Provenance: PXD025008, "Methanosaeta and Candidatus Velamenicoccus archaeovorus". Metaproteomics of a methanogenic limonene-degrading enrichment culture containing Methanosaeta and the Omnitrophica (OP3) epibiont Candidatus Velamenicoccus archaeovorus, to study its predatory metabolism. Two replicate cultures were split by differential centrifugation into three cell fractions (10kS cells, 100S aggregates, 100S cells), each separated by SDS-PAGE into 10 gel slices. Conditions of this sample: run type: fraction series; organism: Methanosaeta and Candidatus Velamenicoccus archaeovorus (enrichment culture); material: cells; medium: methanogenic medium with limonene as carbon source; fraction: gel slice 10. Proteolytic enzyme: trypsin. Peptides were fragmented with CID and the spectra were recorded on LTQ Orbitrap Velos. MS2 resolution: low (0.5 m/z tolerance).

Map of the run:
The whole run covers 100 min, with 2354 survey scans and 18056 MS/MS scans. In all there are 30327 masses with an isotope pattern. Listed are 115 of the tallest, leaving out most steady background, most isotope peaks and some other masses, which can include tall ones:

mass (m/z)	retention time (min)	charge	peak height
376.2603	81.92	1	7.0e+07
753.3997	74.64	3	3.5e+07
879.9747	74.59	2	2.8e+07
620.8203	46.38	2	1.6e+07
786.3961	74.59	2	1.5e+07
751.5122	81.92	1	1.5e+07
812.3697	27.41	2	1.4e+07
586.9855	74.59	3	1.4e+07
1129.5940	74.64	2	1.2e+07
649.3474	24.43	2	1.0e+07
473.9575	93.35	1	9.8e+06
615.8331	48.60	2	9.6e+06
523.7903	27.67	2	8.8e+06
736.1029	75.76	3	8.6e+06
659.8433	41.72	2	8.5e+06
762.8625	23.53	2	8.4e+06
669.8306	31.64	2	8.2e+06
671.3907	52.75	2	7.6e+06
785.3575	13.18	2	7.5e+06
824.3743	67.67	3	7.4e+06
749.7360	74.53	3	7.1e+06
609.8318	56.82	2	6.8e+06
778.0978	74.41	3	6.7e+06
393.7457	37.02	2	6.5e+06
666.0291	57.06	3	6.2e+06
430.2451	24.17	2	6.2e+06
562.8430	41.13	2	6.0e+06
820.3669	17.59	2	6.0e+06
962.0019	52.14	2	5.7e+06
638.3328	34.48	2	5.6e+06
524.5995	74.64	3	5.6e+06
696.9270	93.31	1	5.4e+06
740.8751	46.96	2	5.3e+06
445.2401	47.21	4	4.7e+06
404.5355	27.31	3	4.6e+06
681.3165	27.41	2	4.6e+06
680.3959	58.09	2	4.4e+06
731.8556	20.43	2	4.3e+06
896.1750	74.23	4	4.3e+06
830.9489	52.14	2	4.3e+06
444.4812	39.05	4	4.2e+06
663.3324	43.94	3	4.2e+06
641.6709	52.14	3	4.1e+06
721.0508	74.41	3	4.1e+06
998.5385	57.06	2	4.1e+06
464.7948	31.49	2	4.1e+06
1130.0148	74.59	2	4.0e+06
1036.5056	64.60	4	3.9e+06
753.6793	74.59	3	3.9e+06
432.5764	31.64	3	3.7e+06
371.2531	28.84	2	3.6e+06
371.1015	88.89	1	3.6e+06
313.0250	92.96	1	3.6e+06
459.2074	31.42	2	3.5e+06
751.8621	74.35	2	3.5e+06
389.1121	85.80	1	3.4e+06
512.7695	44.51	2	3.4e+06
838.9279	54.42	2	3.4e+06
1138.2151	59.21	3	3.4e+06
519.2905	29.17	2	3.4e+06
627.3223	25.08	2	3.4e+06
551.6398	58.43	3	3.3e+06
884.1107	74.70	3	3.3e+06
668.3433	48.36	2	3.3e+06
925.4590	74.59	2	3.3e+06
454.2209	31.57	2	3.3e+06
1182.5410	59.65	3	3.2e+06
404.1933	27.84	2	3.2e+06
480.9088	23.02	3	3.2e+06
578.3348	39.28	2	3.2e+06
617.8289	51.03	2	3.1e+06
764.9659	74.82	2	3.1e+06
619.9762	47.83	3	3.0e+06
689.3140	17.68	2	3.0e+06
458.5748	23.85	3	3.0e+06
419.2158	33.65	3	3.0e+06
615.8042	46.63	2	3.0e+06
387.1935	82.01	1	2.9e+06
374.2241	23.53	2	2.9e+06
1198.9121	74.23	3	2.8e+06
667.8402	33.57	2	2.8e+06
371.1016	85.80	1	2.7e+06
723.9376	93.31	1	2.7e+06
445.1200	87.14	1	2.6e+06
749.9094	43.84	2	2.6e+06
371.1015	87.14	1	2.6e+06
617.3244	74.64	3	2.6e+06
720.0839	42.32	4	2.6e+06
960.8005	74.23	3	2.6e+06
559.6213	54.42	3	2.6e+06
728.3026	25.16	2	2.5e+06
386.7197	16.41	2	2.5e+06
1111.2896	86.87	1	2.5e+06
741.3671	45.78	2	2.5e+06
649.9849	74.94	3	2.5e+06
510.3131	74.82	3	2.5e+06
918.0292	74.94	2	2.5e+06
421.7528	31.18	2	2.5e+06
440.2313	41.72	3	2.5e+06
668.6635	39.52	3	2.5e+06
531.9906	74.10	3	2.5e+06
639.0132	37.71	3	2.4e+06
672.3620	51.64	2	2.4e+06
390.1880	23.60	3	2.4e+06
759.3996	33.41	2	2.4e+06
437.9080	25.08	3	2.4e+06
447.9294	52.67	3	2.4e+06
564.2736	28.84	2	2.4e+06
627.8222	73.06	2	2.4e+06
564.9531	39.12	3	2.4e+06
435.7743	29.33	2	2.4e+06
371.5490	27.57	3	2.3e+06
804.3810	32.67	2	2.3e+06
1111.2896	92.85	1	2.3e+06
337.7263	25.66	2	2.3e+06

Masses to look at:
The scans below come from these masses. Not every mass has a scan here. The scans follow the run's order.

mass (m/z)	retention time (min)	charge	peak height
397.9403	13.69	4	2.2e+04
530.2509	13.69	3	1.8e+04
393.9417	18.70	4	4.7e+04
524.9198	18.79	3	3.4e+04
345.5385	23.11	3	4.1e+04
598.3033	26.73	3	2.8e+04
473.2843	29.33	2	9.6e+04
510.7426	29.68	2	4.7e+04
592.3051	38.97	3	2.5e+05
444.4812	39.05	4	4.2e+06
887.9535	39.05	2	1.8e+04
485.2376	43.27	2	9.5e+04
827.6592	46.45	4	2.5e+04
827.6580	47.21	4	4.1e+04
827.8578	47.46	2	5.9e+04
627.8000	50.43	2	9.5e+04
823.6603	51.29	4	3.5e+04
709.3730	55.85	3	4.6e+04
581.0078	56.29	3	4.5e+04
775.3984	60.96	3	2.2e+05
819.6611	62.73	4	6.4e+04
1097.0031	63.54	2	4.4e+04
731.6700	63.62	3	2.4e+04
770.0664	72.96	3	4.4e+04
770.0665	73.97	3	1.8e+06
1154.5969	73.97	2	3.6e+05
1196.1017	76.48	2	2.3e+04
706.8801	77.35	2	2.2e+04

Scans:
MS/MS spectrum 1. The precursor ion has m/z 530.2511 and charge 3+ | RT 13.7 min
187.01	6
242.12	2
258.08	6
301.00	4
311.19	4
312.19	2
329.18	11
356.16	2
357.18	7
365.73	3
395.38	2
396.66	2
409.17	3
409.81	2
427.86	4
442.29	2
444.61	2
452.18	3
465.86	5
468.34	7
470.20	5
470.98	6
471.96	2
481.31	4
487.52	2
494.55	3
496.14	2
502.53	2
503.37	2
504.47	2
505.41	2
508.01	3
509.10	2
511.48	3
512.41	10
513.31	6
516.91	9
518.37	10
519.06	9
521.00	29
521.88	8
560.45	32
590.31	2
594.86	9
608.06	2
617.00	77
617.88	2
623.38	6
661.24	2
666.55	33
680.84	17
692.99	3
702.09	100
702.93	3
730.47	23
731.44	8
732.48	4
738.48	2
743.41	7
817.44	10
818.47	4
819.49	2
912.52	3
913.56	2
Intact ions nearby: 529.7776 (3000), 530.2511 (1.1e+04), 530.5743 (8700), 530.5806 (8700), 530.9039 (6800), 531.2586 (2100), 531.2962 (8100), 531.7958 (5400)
Candidate: GEAVLSAGDDRHSM[+15.9949]K [confident]
What each peak is: b2 = 187.01; b3 = 258.08; a4 = 329.18; b4 = 357.18; b5-H2O = 452.18; b5 = 470.20; y8++ = 481.31; y9++ = 516.91; y4 = 518.37; y10++ = 560.45; y11++ = 617.00; y12++ = 666.55; y13++ = 702.09

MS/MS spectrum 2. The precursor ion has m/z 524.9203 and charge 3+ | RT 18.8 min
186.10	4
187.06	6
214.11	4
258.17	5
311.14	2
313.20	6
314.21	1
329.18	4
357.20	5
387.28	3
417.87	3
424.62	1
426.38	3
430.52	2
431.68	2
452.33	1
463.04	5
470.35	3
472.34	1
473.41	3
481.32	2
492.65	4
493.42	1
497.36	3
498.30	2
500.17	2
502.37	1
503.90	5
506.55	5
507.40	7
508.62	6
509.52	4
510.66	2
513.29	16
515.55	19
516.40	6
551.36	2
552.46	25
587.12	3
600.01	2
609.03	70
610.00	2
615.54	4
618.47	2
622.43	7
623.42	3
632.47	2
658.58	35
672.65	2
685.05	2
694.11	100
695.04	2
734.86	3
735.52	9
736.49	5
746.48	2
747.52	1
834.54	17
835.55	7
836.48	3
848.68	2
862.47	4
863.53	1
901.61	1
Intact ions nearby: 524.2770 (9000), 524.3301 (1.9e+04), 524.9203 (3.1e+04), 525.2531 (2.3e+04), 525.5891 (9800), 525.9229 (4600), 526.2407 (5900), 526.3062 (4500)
Relative to scan 1, the neutral mass is about 15.99 Da lighter. Shared peaks include scan 1's b2, b3, b4 and b5. Moved by the same mass, divided by the ion's charge: that scan's y8++ to 473.41, y10++ to 552.46, y11++ to 609.03, y13++ to 694.11.
Candidate: GEAVLSAGDDRHSMK [confident]
What each peak is: b2 = 187.06; b3 = 258.17; b4 = 357.20; b5 = 470.35; y8++ = 473.41; y10++ = 552.46; y11++ = 609.03; y12++ or y5 = 658.58; y13++ = 694.11

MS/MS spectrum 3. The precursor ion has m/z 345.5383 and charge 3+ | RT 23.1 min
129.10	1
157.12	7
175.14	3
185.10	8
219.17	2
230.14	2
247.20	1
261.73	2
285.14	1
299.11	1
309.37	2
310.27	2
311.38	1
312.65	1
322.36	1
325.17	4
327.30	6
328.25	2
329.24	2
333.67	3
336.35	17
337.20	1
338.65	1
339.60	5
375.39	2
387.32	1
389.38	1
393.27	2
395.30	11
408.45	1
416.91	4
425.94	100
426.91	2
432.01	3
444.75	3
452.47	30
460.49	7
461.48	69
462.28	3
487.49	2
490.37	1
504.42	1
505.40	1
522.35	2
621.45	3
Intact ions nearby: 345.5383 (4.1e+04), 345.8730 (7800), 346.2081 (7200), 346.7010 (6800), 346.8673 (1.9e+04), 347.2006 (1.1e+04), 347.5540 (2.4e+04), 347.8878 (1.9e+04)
Candidate: LATKVEAFR [confident]
What each peak is: y1 = 175.14; b2 = 185.10; y4++ = 261.73; y3 = 393.27; y7++ = 425.94; y8-H2O++ = 452.47; y8++ = 461.48; y5 = 621.45

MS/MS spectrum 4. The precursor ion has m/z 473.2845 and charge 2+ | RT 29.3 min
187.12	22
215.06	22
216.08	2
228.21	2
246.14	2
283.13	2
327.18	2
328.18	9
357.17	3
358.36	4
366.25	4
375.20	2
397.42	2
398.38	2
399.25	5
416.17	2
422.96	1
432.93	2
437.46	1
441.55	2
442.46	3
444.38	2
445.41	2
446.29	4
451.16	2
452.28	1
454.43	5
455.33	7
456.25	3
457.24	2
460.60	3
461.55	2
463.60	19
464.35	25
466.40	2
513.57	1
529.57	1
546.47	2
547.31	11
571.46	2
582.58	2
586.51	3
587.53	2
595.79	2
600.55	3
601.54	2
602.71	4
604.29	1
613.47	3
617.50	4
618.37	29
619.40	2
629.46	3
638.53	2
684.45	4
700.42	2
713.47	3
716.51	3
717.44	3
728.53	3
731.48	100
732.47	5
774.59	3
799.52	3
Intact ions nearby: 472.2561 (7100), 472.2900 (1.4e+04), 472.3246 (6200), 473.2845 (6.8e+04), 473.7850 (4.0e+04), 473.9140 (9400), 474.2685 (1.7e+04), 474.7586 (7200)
Candidate: TLLATAEVK [confident]
What each peak is: a2 = 187.12; b2 = 215.06; y2-H2O = 228.21; b3 = 328.18; y7++ = 366.25; b4 = 399.25; y4 = 446.29; parent-H2O++ = 464.35; y5 = 547.31; y6 = 618.37; y6 iso1 = 619.40; y7-H2O = 713.47; y7 = 731.48; y7 iso1 = 732.47; b8 = 799.52

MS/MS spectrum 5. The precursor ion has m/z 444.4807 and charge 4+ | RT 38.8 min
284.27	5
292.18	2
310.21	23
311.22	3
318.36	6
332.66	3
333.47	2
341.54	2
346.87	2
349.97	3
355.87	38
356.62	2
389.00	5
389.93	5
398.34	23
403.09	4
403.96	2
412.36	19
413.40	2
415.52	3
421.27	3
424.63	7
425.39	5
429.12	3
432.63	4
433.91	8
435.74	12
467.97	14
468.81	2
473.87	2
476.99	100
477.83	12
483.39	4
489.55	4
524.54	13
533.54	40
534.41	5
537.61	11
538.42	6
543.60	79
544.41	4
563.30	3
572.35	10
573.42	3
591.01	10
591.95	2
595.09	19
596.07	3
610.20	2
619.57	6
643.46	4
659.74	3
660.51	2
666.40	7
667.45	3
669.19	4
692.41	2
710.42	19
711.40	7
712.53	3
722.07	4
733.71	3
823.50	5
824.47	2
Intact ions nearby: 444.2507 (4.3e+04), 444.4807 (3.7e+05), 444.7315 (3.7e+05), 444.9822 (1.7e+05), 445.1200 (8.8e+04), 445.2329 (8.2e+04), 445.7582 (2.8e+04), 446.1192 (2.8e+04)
Candidate: FGKDFDLASQKVEYK [confident]
What each peak is: y2 = 310.21; b6++ or y9+++ = 355.87; b7++ = 412.36; y8-H2O++ = 467.97; y8++ = 476.99; y13+++ or y9-H2O++ = 524.54; y9++ = 533.54; y14+++ or b14+++ = 543.60; y10++ = 591.01; b5 = 595.09; b5 iso1 = 596.07; y5 = 666.40; y5 iso1 = 667.45; b6 = 710.42; b6 iso1 = 711.40; b7 = 823.50; b7 iso1 = 824.47

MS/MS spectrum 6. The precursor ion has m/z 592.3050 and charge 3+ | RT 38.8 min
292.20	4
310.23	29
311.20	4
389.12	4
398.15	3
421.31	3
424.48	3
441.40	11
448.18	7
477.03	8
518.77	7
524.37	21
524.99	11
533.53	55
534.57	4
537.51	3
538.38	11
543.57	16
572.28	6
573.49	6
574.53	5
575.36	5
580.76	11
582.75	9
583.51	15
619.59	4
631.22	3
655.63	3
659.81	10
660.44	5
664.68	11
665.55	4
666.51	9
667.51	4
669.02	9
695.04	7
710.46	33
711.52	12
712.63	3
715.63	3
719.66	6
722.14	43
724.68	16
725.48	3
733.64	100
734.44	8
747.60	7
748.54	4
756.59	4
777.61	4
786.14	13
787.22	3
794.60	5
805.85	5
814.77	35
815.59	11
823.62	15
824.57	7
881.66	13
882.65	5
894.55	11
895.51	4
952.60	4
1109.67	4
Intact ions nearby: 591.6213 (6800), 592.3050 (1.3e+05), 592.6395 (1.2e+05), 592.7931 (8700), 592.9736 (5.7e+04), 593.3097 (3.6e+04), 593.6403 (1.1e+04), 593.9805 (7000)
Same neutral mass as scan 5, in a different charge state and at about the same time. Recurring here: scan 5's b6, b7, y2, y5, y8++ and y9++.
Candidate: FGKDFDLASQKVEYK [confident]
What each peak is: y2 = 310.23; y3-H2O = 421.31; y7++ = 441.40; y8++ = 477.03; y9-H2O++ or y13+++ = 524.37; y9++ = 533.53; y4 = 538.38; y14+++ = 543.57; b11++ = 619.59; y11++ = 664.68; y5 = 666.51; y5 iso1 = 667.51; b12++ = 669.02; b6 = 710.46; b6 iso1 = 711.52; y12++ = 722.14; b13-H2O++ = 724.68; b13++ = 733.64; y13++ = 786.14; y6 = 794.60; y14++ = 814.77; b7 = 823.62; b7 iso1 = 824.57; y7 = 881.66; y7 iso1 = 882.65; b8 = 894.55; b8 iso1 = 895.51; y8 = 952.60; b10 = 1109.67

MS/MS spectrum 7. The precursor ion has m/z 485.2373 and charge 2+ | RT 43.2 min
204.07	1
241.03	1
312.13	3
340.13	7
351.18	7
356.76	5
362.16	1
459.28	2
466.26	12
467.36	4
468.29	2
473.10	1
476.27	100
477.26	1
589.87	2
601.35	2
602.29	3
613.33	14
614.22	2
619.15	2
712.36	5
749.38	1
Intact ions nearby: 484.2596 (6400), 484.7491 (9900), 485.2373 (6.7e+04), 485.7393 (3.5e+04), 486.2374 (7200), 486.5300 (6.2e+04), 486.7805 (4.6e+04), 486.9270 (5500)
Candidate: QEVFDFGK [confident]
What each peak is: y2 = 204.07; b2-NH3 = 241.03; b3-NH3 = 340.13; y3 = 351.18; y6++ = 356.76; y4 = 466.26; y4 iso1 = 467.36; parent-H2O++ = 476.27; b5-H2O = 601.35; b5-NH3 = 602.29; y5 = 613.33; y5 iso1 = 614.22; b5 = 619.15; y6 = 712.36

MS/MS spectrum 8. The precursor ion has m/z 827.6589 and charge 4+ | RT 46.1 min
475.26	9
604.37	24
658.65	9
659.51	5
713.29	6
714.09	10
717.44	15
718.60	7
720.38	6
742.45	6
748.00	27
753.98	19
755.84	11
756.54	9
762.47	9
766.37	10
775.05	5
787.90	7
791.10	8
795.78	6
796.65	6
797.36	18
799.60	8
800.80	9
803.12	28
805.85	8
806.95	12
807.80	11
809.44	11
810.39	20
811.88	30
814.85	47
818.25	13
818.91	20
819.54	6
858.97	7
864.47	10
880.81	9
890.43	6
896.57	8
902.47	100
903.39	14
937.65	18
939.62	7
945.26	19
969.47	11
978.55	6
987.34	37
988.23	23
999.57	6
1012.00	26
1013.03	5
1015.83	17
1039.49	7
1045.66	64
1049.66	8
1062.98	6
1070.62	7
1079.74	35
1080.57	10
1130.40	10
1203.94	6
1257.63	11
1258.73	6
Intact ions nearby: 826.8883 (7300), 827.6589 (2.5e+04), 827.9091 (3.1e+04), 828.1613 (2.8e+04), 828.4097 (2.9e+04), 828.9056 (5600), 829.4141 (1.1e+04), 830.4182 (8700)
Candidate: VEIGKDEVVITGM[+15.9949]DKENVGQTM[+15.9949]ANIEQATR [confident]
What each peak is: y4 = 475.26; y5 = 604.37; b18+++ = 658.65; y6 = 717.44; y6 iso1 = 718.60; b21+++ = 753.98; b15-H2O++ = 806.95; b16++ = 880.81; y8 = 902.47; b17++ = 937.65; b26+++ = 945.26; b9 = 969.47; b18++ = 987.34; b19++ = 1015.83; b29+++ = 1045.66; y9 = 1049.66; y19++ = 1062.98; b20++ = 1079.74; b21++ = 1130.40; b22++ = 1203.94

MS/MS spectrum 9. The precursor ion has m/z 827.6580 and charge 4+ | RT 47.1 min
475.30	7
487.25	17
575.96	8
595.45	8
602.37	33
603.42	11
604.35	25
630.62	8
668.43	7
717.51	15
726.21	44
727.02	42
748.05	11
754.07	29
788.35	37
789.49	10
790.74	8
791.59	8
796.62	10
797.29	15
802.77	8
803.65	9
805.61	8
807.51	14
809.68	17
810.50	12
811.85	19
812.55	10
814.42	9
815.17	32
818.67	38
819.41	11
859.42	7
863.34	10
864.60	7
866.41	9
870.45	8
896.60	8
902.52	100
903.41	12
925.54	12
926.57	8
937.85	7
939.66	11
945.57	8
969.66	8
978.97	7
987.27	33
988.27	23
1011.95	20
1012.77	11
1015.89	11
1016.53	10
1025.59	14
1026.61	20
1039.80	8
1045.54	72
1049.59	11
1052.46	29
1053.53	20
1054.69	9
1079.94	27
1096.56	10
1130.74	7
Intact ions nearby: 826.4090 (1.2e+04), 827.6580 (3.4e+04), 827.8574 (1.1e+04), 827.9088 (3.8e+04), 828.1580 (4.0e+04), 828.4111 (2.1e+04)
Same precursor as scan 8. The peaks in common include scan 8's b19++, b20++, b29+++, y4, y5, y6, y8 and y9.
Candidate: VEIGKDEVVITGM[+15.9949]DKENVGQTM[+15.9949]ANIEQATR [confident]
What each peak is: y4 = 475.30; y10++ = 575.96; y5 = 604.35; y12++ = 668.43; y6 = 717.51; y7-NH3 = 814.42; b8 = 870.45; y8 = 902.52; b9 = 969.66; b18++ = 987.27; b19++ = 1015.89; b29+++ = 1045.54; y9 = 1049.59; b20++ = 1079.94

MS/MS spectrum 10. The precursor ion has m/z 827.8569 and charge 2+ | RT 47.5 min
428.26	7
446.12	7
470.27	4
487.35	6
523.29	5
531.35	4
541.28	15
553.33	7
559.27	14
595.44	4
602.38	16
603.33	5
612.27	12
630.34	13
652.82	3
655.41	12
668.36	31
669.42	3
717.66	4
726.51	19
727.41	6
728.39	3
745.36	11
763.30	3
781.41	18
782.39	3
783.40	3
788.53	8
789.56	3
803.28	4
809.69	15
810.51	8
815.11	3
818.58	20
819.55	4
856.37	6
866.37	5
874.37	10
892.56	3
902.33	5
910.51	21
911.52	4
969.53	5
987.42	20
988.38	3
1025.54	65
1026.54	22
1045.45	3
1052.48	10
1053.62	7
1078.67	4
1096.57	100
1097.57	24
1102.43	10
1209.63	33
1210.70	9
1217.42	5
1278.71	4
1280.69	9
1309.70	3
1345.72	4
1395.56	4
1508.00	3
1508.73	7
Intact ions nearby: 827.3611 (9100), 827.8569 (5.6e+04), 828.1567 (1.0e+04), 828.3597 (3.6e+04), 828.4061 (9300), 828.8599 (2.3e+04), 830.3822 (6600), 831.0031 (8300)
Candidate: SGDDALADEIDDQYK [confident]
What each peak is: b5-H2O = 428.26; b5 = 446.12; a6 = 531.35; b6-H2O = 541.28; y4 = 553.33; b6 = 559.27; a7 = 602.38; b7-H2O = 612.27; b7 = 630.34; y5 = 668.36; y5 iso1 = 669.42; b8 = 745.36; y6 = 781.41; y6 iso1 = 782.39; b9-H2O = 856.37; b9 = 874.37; y7-H2O = 892.56; y7 = 910.51; y7 iso1 = 911.52; b10-H2O = 969.53; b10 = 987.42; b10 iso1 = 988.38; y8 = 1025.54; y8 iso1 = 1026.54; y9-H2O = 1078.67; y9 = 1096.57; y9 iso1 = 1097.57; b11 = 1102.43; y10 = 1209.63; y10 iso1 = 1210.70; b12 = 1217.42; y11 = 1280.69; b13 = 1345.72; b14 = 1508.73

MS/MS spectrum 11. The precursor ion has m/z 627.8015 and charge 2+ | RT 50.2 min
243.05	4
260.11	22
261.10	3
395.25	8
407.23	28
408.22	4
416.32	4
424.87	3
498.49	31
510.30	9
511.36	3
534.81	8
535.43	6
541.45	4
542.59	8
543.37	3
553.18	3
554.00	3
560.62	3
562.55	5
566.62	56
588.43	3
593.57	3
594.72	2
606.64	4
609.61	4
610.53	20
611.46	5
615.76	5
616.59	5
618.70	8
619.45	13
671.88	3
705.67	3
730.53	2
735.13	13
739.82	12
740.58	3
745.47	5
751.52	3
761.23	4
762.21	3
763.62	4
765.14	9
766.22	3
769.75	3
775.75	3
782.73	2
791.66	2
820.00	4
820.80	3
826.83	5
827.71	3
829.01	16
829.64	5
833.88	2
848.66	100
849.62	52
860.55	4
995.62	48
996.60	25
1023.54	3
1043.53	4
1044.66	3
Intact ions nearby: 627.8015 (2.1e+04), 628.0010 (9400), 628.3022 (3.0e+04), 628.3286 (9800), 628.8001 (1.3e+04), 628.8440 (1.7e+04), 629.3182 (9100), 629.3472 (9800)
Candidate: MQFPQIDYGR [confident]
What each peak is: b2-NH3 = 243.05; b2 = 260.11; y3 = 395.25; b3 = 407.23; b3 iso1 = 408.22; y8++ = 498.49; y4 = 510.30; y4 iso1 = 511.36; b6 = 745.47; y6 = 751.52; y7 = 848.66; y7 iso1 = 849.62; b7 = 860.55; y8 = 995.62; y8 iso1 = 996.60; b8 = 1023.54

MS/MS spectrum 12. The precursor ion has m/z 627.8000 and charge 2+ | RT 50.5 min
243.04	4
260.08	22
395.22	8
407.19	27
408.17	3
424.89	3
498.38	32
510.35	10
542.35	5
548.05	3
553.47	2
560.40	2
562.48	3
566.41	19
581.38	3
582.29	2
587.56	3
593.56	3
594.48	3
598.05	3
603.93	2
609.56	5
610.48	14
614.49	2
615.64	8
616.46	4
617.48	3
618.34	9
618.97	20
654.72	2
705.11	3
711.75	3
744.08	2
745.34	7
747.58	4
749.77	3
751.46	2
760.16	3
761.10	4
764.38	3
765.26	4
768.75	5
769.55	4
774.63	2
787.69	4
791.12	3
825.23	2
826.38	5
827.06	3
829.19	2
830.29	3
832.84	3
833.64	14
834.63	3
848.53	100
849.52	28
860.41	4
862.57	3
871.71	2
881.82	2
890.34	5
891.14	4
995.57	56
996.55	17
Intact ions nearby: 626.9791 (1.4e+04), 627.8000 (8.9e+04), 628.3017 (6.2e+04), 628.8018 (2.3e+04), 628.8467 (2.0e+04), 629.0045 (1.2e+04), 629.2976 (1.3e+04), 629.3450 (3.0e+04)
Same precursor as scan 11 and at about the same time. Recurring here: scan 11's b6, b7, y3, y4, y6, y7, y8 and y8++.
Candidate: MQFPQIDYGR [confident]
What each peak is: b2-NH3 = 243.04; b2 = 260.08; y3 = 395.22; b3 = 407.19; b3 iso1 = 408.17; y8++ = 498.38; y4 = 510.35; parent-H2O++ = 618.97; b6 = 745.34; y6 = 751.46; y7 = 848.53; y7 iso1 = 849.52; b7 = 860.41; y8 = 995.57; y8 iso1 = 996.55

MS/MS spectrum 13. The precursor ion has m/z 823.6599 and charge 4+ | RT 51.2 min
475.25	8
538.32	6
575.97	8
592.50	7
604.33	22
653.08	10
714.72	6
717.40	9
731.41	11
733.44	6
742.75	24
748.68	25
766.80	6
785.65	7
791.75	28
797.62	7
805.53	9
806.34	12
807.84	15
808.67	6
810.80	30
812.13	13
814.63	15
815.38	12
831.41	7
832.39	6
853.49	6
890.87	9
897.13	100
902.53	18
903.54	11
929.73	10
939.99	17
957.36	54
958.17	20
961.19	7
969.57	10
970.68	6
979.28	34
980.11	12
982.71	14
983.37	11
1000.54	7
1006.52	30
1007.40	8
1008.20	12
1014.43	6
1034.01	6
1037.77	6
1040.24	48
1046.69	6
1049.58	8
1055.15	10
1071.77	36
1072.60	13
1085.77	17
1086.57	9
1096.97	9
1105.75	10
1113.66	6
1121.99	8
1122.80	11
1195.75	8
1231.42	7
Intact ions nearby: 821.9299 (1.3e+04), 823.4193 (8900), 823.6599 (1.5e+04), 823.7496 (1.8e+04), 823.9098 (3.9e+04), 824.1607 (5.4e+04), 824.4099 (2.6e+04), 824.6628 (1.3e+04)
Compared with scan 9, this peptide measures about 15.99 Da lighter. The peaks in common include that scan's b9, y4, y5, y6, y8 and y9. Moved by the same mass, divided by the ion's charge: scan 9's b18++ to 979.28, b20++ to 1071.77, b29+++ to 1040.24.
Candidate: VEIGKDEVVITGMDKENVGQTM[+15.9949]ANIEQATR [confident]
What each peak is: y4 = 475.25; b11++ = 592.50; y5 = 604.33; y6 = 717.40; b21+++ = 748.68; b15++ = 807.84; y7 = 831.41; b25+++ = 897.13; y8 = 902.53; b17++ = 929.73; b26+++ = 939.99; y17++ = 961.19; b9 = 969.57; b9 iso1 = 970.68; b18++ = 979.28; b27+++ = 982.71; b29+++ = 1040.24; y9 = 1049.58; y19++ = 1055.15; b20++ = 1071.77; y20++ = 1105.75; b21++ = 1121.99; b22++ = 1195.75; b23++ = 1231.42

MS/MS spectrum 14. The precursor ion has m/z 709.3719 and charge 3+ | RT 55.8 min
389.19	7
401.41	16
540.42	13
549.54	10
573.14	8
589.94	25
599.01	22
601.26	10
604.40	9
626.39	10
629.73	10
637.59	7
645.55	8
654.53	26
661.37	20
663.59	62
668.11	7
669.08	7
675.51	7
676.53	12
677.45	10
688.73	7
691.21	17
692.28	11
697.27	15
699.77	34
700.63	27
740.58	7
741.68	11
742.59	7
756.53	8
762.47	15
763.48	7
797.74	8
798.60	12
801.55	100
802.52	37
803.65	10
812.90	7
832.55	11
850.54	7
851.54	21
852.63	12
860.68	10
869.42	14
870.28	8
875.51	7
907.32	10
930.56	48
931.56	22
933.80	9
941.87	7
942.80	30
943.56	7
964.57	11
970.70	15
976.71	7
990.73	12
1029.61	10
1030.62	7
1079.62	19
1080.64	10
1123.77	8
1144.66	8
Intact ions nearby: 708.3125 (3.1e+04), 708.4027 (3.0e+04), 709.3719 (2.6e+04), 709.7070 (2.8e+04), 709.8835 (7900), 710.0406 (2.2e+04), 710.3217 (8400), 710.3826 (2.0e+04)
Candidate: ELASKDPGALDVEPMAIEIK [confident]
What each peak is: y3 = 389.19; b4 or y7++ = 401.41; b11-H2O++ = 540.42; b11++ = 549.54; y10++ = 573.14; b12-H2O++ = 589.94; b12++ = 599.01; b6-H2O = 626.39; y11++ = 629.73; b13-H2O++ = 654.53; b13++ = 663.59; b8 = 798.60; y7 = 801.55; y7 iso1 = 802.52; b16++ = 812.90; b9-H2O = 851.54; b9-H2O iso1 = 852.63; b17-H2O++ = 860.68; b9 or b17++ = 869.42; y17++ = 907.32; y8 = 930.56; y8 iso1 = 931.56; y18++ = 942.80; b10-H2O = 964.57; y9 = 1029.61; y9 iso1 = 1030.62; b11-H2O = 1079.62; b11-H2O iso1 = 1080.64; y10 = 1144.66

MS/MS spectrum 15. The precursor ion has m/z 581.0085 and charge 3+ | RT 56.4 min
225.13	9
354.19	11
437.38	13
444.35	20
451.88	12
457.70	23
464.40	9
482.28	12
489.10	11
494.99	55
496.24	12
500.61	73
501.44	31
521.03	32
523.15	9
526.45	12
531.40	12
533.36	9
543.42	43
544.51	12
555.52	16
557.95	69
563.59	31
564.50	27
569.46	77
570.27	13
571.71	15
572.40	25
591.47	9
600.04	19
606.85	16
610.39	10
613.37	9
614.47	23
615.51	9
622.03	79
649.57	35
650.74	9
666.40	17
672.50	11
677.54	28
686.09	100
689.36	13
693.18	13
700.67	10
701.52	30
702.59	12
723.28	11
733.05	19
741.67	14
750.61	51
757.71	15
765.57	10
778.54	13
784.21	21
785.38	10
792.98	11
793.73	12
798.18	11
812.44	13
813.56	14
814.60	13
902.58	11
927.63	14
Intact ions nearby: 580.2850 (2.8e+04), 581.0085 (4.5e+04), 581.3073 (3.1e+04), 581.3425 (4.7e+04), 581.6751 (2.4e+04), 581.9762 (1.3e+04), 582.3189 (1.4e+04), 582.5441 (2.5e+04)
Candidate: GVLLKSDVDLSAVSPLK [confident]
What each peak is: y4 = 444.35; b9++ = 464.40; b10++ = 521.03; y5 = 543.42; y5 iso1 = 544.51; y11++ = 572.40; b12++ = 600.04; y6 = 614.47; y6 iso1 = 615.51; b13++ = 649.57; b14++ = 693.18; y7 = 701.52; y7 iso1 = 702.59; b15++ = 741.67; y15++ = 792.98; b16++ = 798.18; b8 = 812.44; b9 = 927.63

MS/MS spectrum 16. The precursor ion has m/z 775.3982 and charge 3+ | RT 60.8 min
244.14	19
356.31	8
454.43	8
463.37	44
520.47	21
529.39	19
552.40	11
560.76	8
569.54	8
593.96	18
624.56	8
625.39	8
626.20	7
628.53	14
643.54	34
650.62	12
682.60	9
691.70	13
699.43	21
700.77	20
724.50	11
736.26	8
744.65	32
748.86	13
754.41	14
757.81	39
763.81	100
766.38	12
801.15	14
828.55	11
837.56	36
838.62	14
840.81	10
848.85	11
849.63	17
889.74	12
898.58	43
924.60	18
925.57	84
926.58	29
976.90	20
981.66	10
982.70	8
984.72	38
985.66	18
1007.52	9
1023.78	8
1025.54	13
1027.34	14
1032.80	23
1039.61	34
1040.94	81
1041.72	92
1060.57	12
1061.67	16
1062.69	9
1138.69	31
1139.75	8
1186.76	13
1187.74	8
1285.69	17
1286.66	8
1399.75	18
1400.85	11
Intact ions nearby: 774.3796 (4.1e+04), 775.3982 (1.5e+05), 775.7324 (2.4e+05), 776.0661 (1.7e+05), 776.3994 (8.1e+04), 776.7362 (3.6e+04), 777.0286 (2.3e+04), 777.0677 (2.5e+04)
Candidate: ALGNPVGDISTLM[+15.9949]NPEAVDGIPK [confident]
What each peak is: y2 = 244.14; b4 = 356.31; y9++ = 463.37; y10++ = 520.47; y5 = 529.39; b6 = 552.40; b12-H2O++ = 560.76; y11++ = 593.96; y6 = 628.53; b13++ = 643.54; y12++ = 650.62; y7 = 699.43; b14++ or y13++ = 700.77; b8 = 724.50; y14++ = 744.65; b15++ = 748.86; y15++ = 801.15; y8 = 828.55; b9 = 837.56; b9 iso1 = 838.62; b17++ = 848.85; b18-H2O++ = 889.74; b18++ = 898.58; b10 = 924.60; y9 = 925.57; y9 iso1 = 926.58; b20++ = 984.72; b11 = 1025.54; y10 = 1039.61; b21++ = 1040.94; y21-H2O++ = 1061.67; b12 = 1138.69; b12 iso1 = 1139.75; y11 = 1186.76; y11 iso1 = 1187.74; b13 = 1285.69; b13 iso1 = 1286.66; b14 = 1399.75

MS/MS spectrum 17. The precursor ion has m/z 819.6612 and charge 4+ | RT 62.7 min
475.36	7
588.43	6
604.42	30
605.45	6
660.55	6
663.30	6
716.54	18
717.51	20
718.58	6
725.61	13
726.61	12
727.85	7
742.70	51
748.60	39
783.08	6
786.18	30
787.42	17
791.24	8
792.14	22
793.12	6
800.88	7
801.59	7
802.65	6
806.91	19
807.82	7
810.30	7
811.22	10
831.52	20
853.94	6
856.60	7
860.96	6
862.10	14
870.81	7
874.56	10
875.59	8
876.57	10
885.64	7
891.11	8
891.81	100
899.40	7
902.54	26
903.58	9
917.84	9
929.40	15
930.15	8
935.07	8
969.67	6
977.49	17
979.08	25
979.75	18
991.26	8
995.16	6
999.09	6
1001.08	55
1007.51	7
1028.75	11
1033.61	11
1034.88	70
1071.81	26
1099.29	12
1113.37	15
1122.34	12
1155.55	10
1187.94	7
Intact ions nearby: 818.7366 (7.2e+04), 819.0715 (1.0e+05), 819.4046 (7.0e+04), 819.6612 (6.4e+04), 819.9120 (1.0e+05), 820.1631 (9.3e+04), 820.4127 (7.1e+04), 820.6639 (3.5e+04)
Compared with scan 13, the neutral mass is about 15.99 Da lighter. Recurring here: that scan's b17++, b20++, b21++, b21+++, y4, y5, y6 and y8. Moved by the same mass, divided by the ion's charge: that scan's b22++ to 1187.94, b25+++ to 891.81, b27+++ to 977.49, b29+++ to 1034.88, y9 to 1033.61.
Candidate: VEIGKDEVVITGMDKENVGQTMANIEQATR [confident]
What each peak is: y4 = 475.36; y5 = 604.42; y5 iso1 = 605.45; y12++ = 660.55; y6 = 717.51; y6 iso1 = 718.58; b21+++ = 748.60; y7 or y15++ = 831.52; b25+++ = 891.81; y8 = 902.54; y8 iso1 = 903.58; b17++ = 929.40; b9 = 969.67; b27+++ = 977.49; b18++ or y27+++ = 979.08; b28+++ = 1001.08; b19++ = 1007.51; y9 = 1033.61; b29+++ = 1034.88; b20++ = 1071.81; b21-H2O++ = 1113.37; b21++ = 1122.34; b22++ = 1187.94

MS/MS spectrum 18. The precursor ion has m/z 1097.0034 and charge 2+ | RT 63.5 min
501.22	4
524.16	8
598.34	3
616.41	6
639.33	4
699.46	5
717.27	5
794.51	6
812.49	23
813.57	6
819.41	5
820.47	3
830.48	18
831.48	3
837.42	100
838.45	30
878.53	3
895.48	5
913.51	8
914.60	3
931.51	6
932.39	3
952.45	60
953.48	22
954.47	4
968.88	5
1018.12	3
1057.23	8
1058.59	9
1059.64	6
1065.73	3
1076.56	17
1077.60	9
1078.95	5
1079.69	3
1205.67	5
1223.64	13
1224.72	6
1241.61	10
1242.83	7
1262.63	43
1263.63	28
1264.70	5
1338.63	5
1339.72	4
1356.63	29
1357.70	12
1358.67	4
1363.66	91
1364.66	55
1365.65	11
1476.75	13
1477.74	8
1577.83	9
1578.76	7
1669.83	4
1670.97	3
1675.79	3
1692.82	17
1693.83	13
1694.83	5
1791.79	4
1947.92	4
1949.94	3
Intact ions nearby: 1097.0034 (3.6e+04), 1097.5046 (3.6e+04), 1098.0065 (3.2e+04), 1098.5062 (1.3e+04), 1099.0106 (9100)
Candidate: TGVSGVDTITYFDPTDYDAR [confident]
What each peak is: b6 = 501.22; b7-H2O = 598.34; b7 = 616.41; y5 = 639.33; b8-H2O = 699.46; b8 = 717.27; b9-H2O = 812.49; b9-H2O iso1 = 813.57; y7-H2O = 819.41; b9 = 830.48; b9 iso1 = 831.48; y7 = 837.42; y7 iso1 = 838.45; b10-H2O = 913.51; b10-H2O iso1 = 914.60; b10 = 931.51; b10 iso1 = 932.39; y8 = 952.45; y8 iso1 = 953.48; y18++ = 1018.12; b11-H2O = 1076.56; b11-H2O iso1 = 1077.60; b12-H2O = 1223.64; b12-H2O iso1 = 1224.72; b12 = 1241.61; y10 = 1262.63; y10 iso1 = 1263.63; b13-H2O = 1338.63; b13-H2O iso1 = 1339.72; b13 = 1356.63; b13 iso1 = 1357.70; y11 = 1363.66; y11 iso1 = 1364.66; y12 = 1476.75; y12 iso1 = 1477.74; y13 = 1577.83; y13 iso1 = 1578.76; b16 = 1669.83; b16 iso1 = 1670.97; y14-NH3 = 1675.79; y14 = 1692.82; y14 iso1 = 1693.83; y15 = 1791.79; b18 = 1947.92

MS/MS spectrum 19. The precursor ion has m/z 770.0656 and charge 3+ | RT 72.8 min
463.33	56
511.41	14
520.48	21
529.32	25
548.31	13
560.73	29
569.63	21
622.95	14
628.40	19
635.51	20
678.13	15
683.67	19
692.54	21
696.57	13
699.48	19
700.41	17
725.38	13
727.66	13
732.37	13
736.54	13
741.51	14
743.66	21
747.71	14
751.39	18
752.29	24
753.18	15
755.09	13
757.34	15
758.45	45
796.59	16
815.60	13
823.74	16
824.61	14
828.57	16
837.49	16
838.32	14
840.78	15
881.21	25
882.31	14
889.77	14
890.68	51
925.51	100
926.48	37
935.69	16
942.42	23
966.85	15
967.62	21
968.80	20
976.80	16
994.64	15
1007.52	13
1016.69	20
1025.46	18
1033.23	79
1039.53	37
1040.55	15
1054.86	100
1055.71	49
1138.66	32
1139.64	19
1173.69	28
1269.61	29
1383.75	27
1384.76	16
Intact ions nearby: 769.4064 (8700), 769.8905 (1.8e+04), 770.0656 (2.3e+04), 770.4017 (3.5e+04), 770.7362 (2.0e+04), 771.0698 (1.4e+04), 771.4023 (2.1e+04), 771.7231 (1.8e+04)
Against scan 16, this peptide measures about 16.00 Da lighter. Recurring here: that scan's y5, y6, y7, y8, y9, y9++, y10 and y10++. Shifted by that mass, divided by the ion's charge: that scan's b13 to 1269.61, b13++ to 635.51, b14 to 1383.75, b18++ to 890.68, b21++ to 1033.23.
Candidate: ALGNPVGDISTLMNPEAVDGIPK [confident]
What each peak is: y9++ = 463.33; y10++ = 520.48; y5 = 529.32; y6 = 628.40; b13++ = 635.51; b14++ = 692.54; y7 = 699.48; y14++ = 736.54; b16-H2O++ = 796.59; y8 = 828.57; b9 = 837.49; b18++ = 890.68; y9 = 925.51; y9 iso1 = 926.48; b20-H2O++ = 967.62; b11-H2O = 1007.52; b11 = 1025.46; b21++ = 1033.23; y10 = 1039.53; y10 iso1 = 1040.55; b12 = 1138.66; b12 iso1 = 1139.64; b13 = 1269.61; b14 = 1383.75

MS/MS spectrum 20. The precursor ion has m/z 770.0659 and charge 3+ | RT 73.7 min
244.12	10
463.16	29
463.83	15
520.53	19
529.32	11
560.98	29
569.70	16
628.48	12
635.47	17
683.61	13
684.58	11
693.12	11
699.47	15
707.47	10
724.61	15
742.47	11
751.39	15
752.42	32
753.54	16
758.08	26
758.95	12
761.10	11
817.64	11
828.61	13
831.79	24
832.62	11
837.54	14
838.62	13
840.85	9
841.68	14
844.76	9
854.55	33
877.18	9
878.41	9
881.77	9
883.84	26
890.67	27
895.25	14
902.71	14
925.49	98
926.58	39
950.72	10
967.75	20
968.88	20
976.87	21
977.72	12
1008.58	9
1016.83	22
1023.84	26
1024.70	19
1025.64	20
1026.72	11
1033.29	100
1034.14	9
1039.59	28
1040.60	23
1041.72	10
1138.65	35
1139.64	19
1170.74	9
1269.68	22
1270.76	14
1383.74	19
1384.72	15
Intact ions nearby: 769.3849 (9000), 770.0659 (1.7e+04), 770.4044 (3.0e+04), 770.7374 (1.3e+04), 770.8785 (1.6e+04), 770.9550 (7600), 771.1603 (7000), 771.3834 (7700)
The same precursor as scan 19. The peaks in common include that scan's b21++, y5, y6, y7, y8, y9, y10 and y10++.
Candidate: ALGNPVGDISTLMNPEAVDGIPK [confident]
What each peak is: y2 = 244.12; y10++ = 520.53; y5 = 529.32; b12-H2O++ = 560.98; y6 = 628.48; b13++ = 635.47; y13++ = 693.12; y7 = 699.47; y8 = 828.61; b9 = 837.54; b17++ = 840.85; b18++ = 890.67; y9 = 925.49; y9 iso1 = 926.58; b20++ or y19++ = 976.87; b11 = 1025.64; b11 iso1 = 1026.72; b21++ = 1033.29; y10 = 1039.59; y10 iso1 = 1040.60; b12 = 1138.65; b12 iso1 = 1139.64; y11 = 1170.74; b13 = 1269.68; b13 iso1 = 1270.76; b14 = 1383.74

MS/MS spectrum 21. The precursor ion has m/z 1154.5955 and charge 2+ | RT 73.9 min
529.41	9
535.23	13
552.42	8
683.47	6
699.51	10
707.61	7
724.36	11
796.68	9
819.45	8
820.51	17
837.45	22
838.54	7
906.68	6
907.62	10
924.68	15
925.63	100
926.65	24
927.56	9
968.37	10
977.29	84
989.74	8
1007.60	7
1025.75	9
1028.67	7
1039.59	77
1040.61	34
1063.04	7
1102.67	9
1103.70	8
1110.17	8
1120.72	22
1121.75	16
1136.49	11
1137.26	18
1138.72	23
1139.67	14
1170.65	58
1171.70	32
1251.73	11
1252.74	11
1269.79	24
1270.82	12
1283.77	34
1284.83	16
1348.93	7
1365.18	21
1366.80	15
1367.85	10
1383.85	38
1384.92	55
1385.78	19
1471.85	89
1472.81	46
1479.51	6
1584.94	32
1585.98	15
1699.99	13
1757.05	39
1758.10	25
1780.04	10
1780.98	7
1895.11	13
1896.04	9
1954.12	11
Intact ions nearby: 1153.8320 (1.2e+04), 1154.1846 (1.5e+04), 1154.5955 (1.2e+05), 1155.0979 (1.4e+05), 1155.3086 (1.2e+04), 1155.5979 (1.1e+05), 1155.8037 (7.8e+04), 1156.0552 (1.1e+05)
The same neutral mass as scan 20, in a different charge state and at about the same time. Shared peaks include that scan's b12, b13, b14, y5, y7, y9, y10 and y11.
Candidate: ALGNPVGDISTLMNPEAVDGIPK [confident]
What each peak is: y5 = 529.41; b6 = 552.42; y7 = 699.51; b8-NH3 = 707.61; b8 = 724.36; b9-H2O = 819.45; b9-NH3 = 820.51; b9 = 837.45; b9 iso1 = 838.54; b10-H2O = 906.68; y9-H2O or b10-NH3 = 907.62; b10 = 924.68; y9 = 925.63; y9 iso1 = 926.65; y19++ = 977.29; b11-H2O = 1007.60; y10 = 1039.59; y10 iso1 = 1040.61; y22-H2O++ = 1110.17; b12-H2O = 1120.72; b12-H2O iso1 = 1121.75; b12 = 1138.72; b12 iso1 = 1139.67; y11 = 1170.65; y11 iso1 = 1171.70; b13-H2O = 1251.73; b13 = 1269.79; b13 iso1 = 1270.82; y12 = 1283.77; y12 iso1 = 1284.83; b14-NH3 or y13-H2O = 1366.80; b14 = 1383.85; y13 = 1384.92; y13 iso1 = 1385.78; y14 = 1471.85; y14 iso1 = 1472.81; y15 = 1584.94; y15 iso1 = 1585.98; y16 = 1699.99; y17 = 1757.05; y17 iso1 = 1758.10; b18 = 1780.04; b18 iso1 = 1780.98; b19 = 1895.11; b19 iso1 = 1896.04

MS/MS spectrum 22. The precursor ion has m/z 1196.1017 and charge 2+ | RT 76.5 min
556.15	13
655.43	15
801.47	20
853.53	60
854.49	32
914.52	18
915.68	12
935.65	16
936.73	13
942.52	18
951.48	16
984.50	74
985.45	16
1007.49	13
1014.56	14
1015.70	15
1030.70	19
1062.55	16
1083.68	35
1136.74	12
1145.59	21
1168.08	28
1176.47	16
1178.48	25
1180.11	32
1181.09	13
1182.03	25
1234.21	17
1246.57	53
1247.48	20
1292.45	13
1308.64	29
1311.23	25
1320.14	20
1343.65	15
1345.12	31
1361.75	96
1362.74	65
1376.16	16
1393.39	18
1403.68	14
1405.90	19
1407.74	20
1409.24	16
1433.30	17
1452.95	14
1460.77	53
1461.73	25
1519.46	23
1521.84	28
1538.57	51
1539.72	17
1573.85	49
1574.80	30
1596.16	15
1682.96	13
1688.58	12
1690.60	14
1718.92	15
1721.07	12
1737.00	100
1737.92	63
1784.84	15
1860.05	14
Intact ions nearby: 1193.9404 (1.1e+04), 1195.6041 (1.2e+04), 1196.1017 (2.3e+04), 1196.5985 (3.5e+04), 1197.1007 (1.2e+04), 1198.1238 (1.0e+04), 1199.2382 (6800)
Candidate: VDNNLVYLVDYVMGSTYANLK [confident]
What each peak is: b5 = 556.15; b6 = 655.43; b7-NH3 = 801.47; y8 = 853.53; y8 iso1 = 854.49; b8-NH3 = 914.52; b8-NH3 iso1 = 915.68; y9 = 984.50; y9 iso1 = 985.45; b9 = 1030.70; y10 = 1083.68; b10 = 1145.59; y11 = 1246.57; y11 iso1 = 1247.48; b11 = 1308.64; y12-H2O = 1343.65; y12 = 1361.75; y12 iso1 = 1362.74; b12 = 1407.74; y13 = 1460.77; y13 iso1 = 1461.73; b13-NH3 = 1521.84; b13 = 1538.57; b13 iso1 = 1539.72; y14 = 1573.85; y14 iso1 = 1574.80; b15 = 1682.96; y15-H2O = 1718.92; y15 = 1737.00; y15 iso1 = 1737.92

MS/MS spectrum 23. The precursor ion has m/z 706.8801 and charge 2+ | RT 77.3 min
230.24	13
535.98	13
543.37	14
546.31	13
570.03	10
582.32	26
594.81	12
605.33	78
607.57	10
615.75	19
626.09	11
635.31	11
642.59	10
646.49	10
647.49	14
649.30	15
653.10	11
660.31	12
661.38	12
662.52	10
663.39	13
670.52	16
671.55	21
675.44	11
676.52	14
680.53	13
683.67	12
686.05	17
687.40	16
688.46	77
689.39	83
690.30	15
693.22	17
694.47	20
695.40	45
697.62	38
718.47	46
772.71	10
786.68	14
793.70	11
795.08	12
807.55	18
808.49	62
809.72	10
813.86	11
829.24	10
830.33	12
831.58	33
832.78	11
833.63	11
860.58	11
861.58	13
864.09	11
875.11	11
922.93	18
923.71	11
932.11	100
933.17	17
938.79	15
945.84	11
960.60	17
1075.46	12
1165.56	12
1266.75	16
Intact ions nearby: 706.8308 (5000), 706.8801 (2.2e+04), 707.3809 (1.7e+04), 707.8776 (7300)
Candidate: [-17.0265]-QLIDELIDELTK [confident]
What each peak is: y2-H2O = 230.24; b5 = 582.32; y5 = 605.33; b6 = 695.40; parent-H2O++ = 697.62; y6 = 718.47; b7 = 808.49; y7 = 831.58; y7 iso1 = 832.78; y8 = 960.60; y9 = 1075.46; b10 = 1165.56; b11 = 1266.75

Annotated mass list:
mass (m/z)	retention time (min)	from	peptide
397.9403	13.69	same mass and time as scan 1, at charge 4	GEAVLSAGDDRHSM[+15.9949]K
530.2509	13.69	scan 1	GEAVLSAGDDRHSM[+15.9949]K
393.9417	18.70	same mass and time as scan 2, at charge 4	GEAVLSAGDDRHSMK
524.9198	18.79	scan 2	GEAVLSAGDDRHSMK
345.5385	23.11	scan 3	LATKVEAFR
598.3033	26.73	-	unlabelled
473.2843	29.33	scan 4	TLLATAEVK
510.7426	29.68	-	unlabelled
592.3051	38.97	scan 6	FGKDFDLASQKVEYK
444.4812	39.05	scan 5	FGKDFDLASQKVEYK
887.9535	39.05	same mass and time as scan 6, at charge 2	FGKDFDLASQKVEYK
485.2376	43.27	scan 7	QEVFDFGK
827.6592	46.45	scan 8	VEIGKDEVVITGM[+15.9949]DKENVGQTM[+15.9949]ANIEQATR
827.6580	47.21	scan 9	VEIGKDEVVITGM[+15.9949]DKENVGQTM[+15.9949]ANIEQATR
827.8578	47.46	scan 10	SGDDALADEIDDQYK
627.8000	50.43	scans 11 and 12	MQFPQIDYGR
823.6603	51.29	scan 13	VEIGKDEVVITGMDKENVGQTM[+15.9949]ANIEQATR
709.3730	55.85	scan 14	ELASKDPGALDVEPMAIEIK
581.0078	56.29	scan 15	GVLLKSDVDLSAVSPLK
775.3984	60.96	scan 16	ALGNPVGDISTLM[+15.9949]NPEAVDGIPK
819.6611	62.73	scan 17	VEIGKDEVVITGMDKENVGQTMANIEQATR
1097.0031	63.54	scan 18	TGVSGVDTITYFDPTDYDAR
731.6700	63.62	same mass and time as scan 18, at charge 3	TGVSGVDTITYFDPTDYDAR
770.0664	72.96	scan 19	ALGNPVGDISTLMNPEAVDGIPK
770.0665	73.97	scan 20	ALGNPVGDISTLMNPEAVDGIPK
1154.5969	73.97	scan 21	ALGNPVGDISTLMNPEAVDGIPK
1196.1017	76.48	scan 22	VDNNLVYLVDYVMGSTYANLK
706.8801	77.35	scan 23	[-17.0265]-QLIDELIDELTK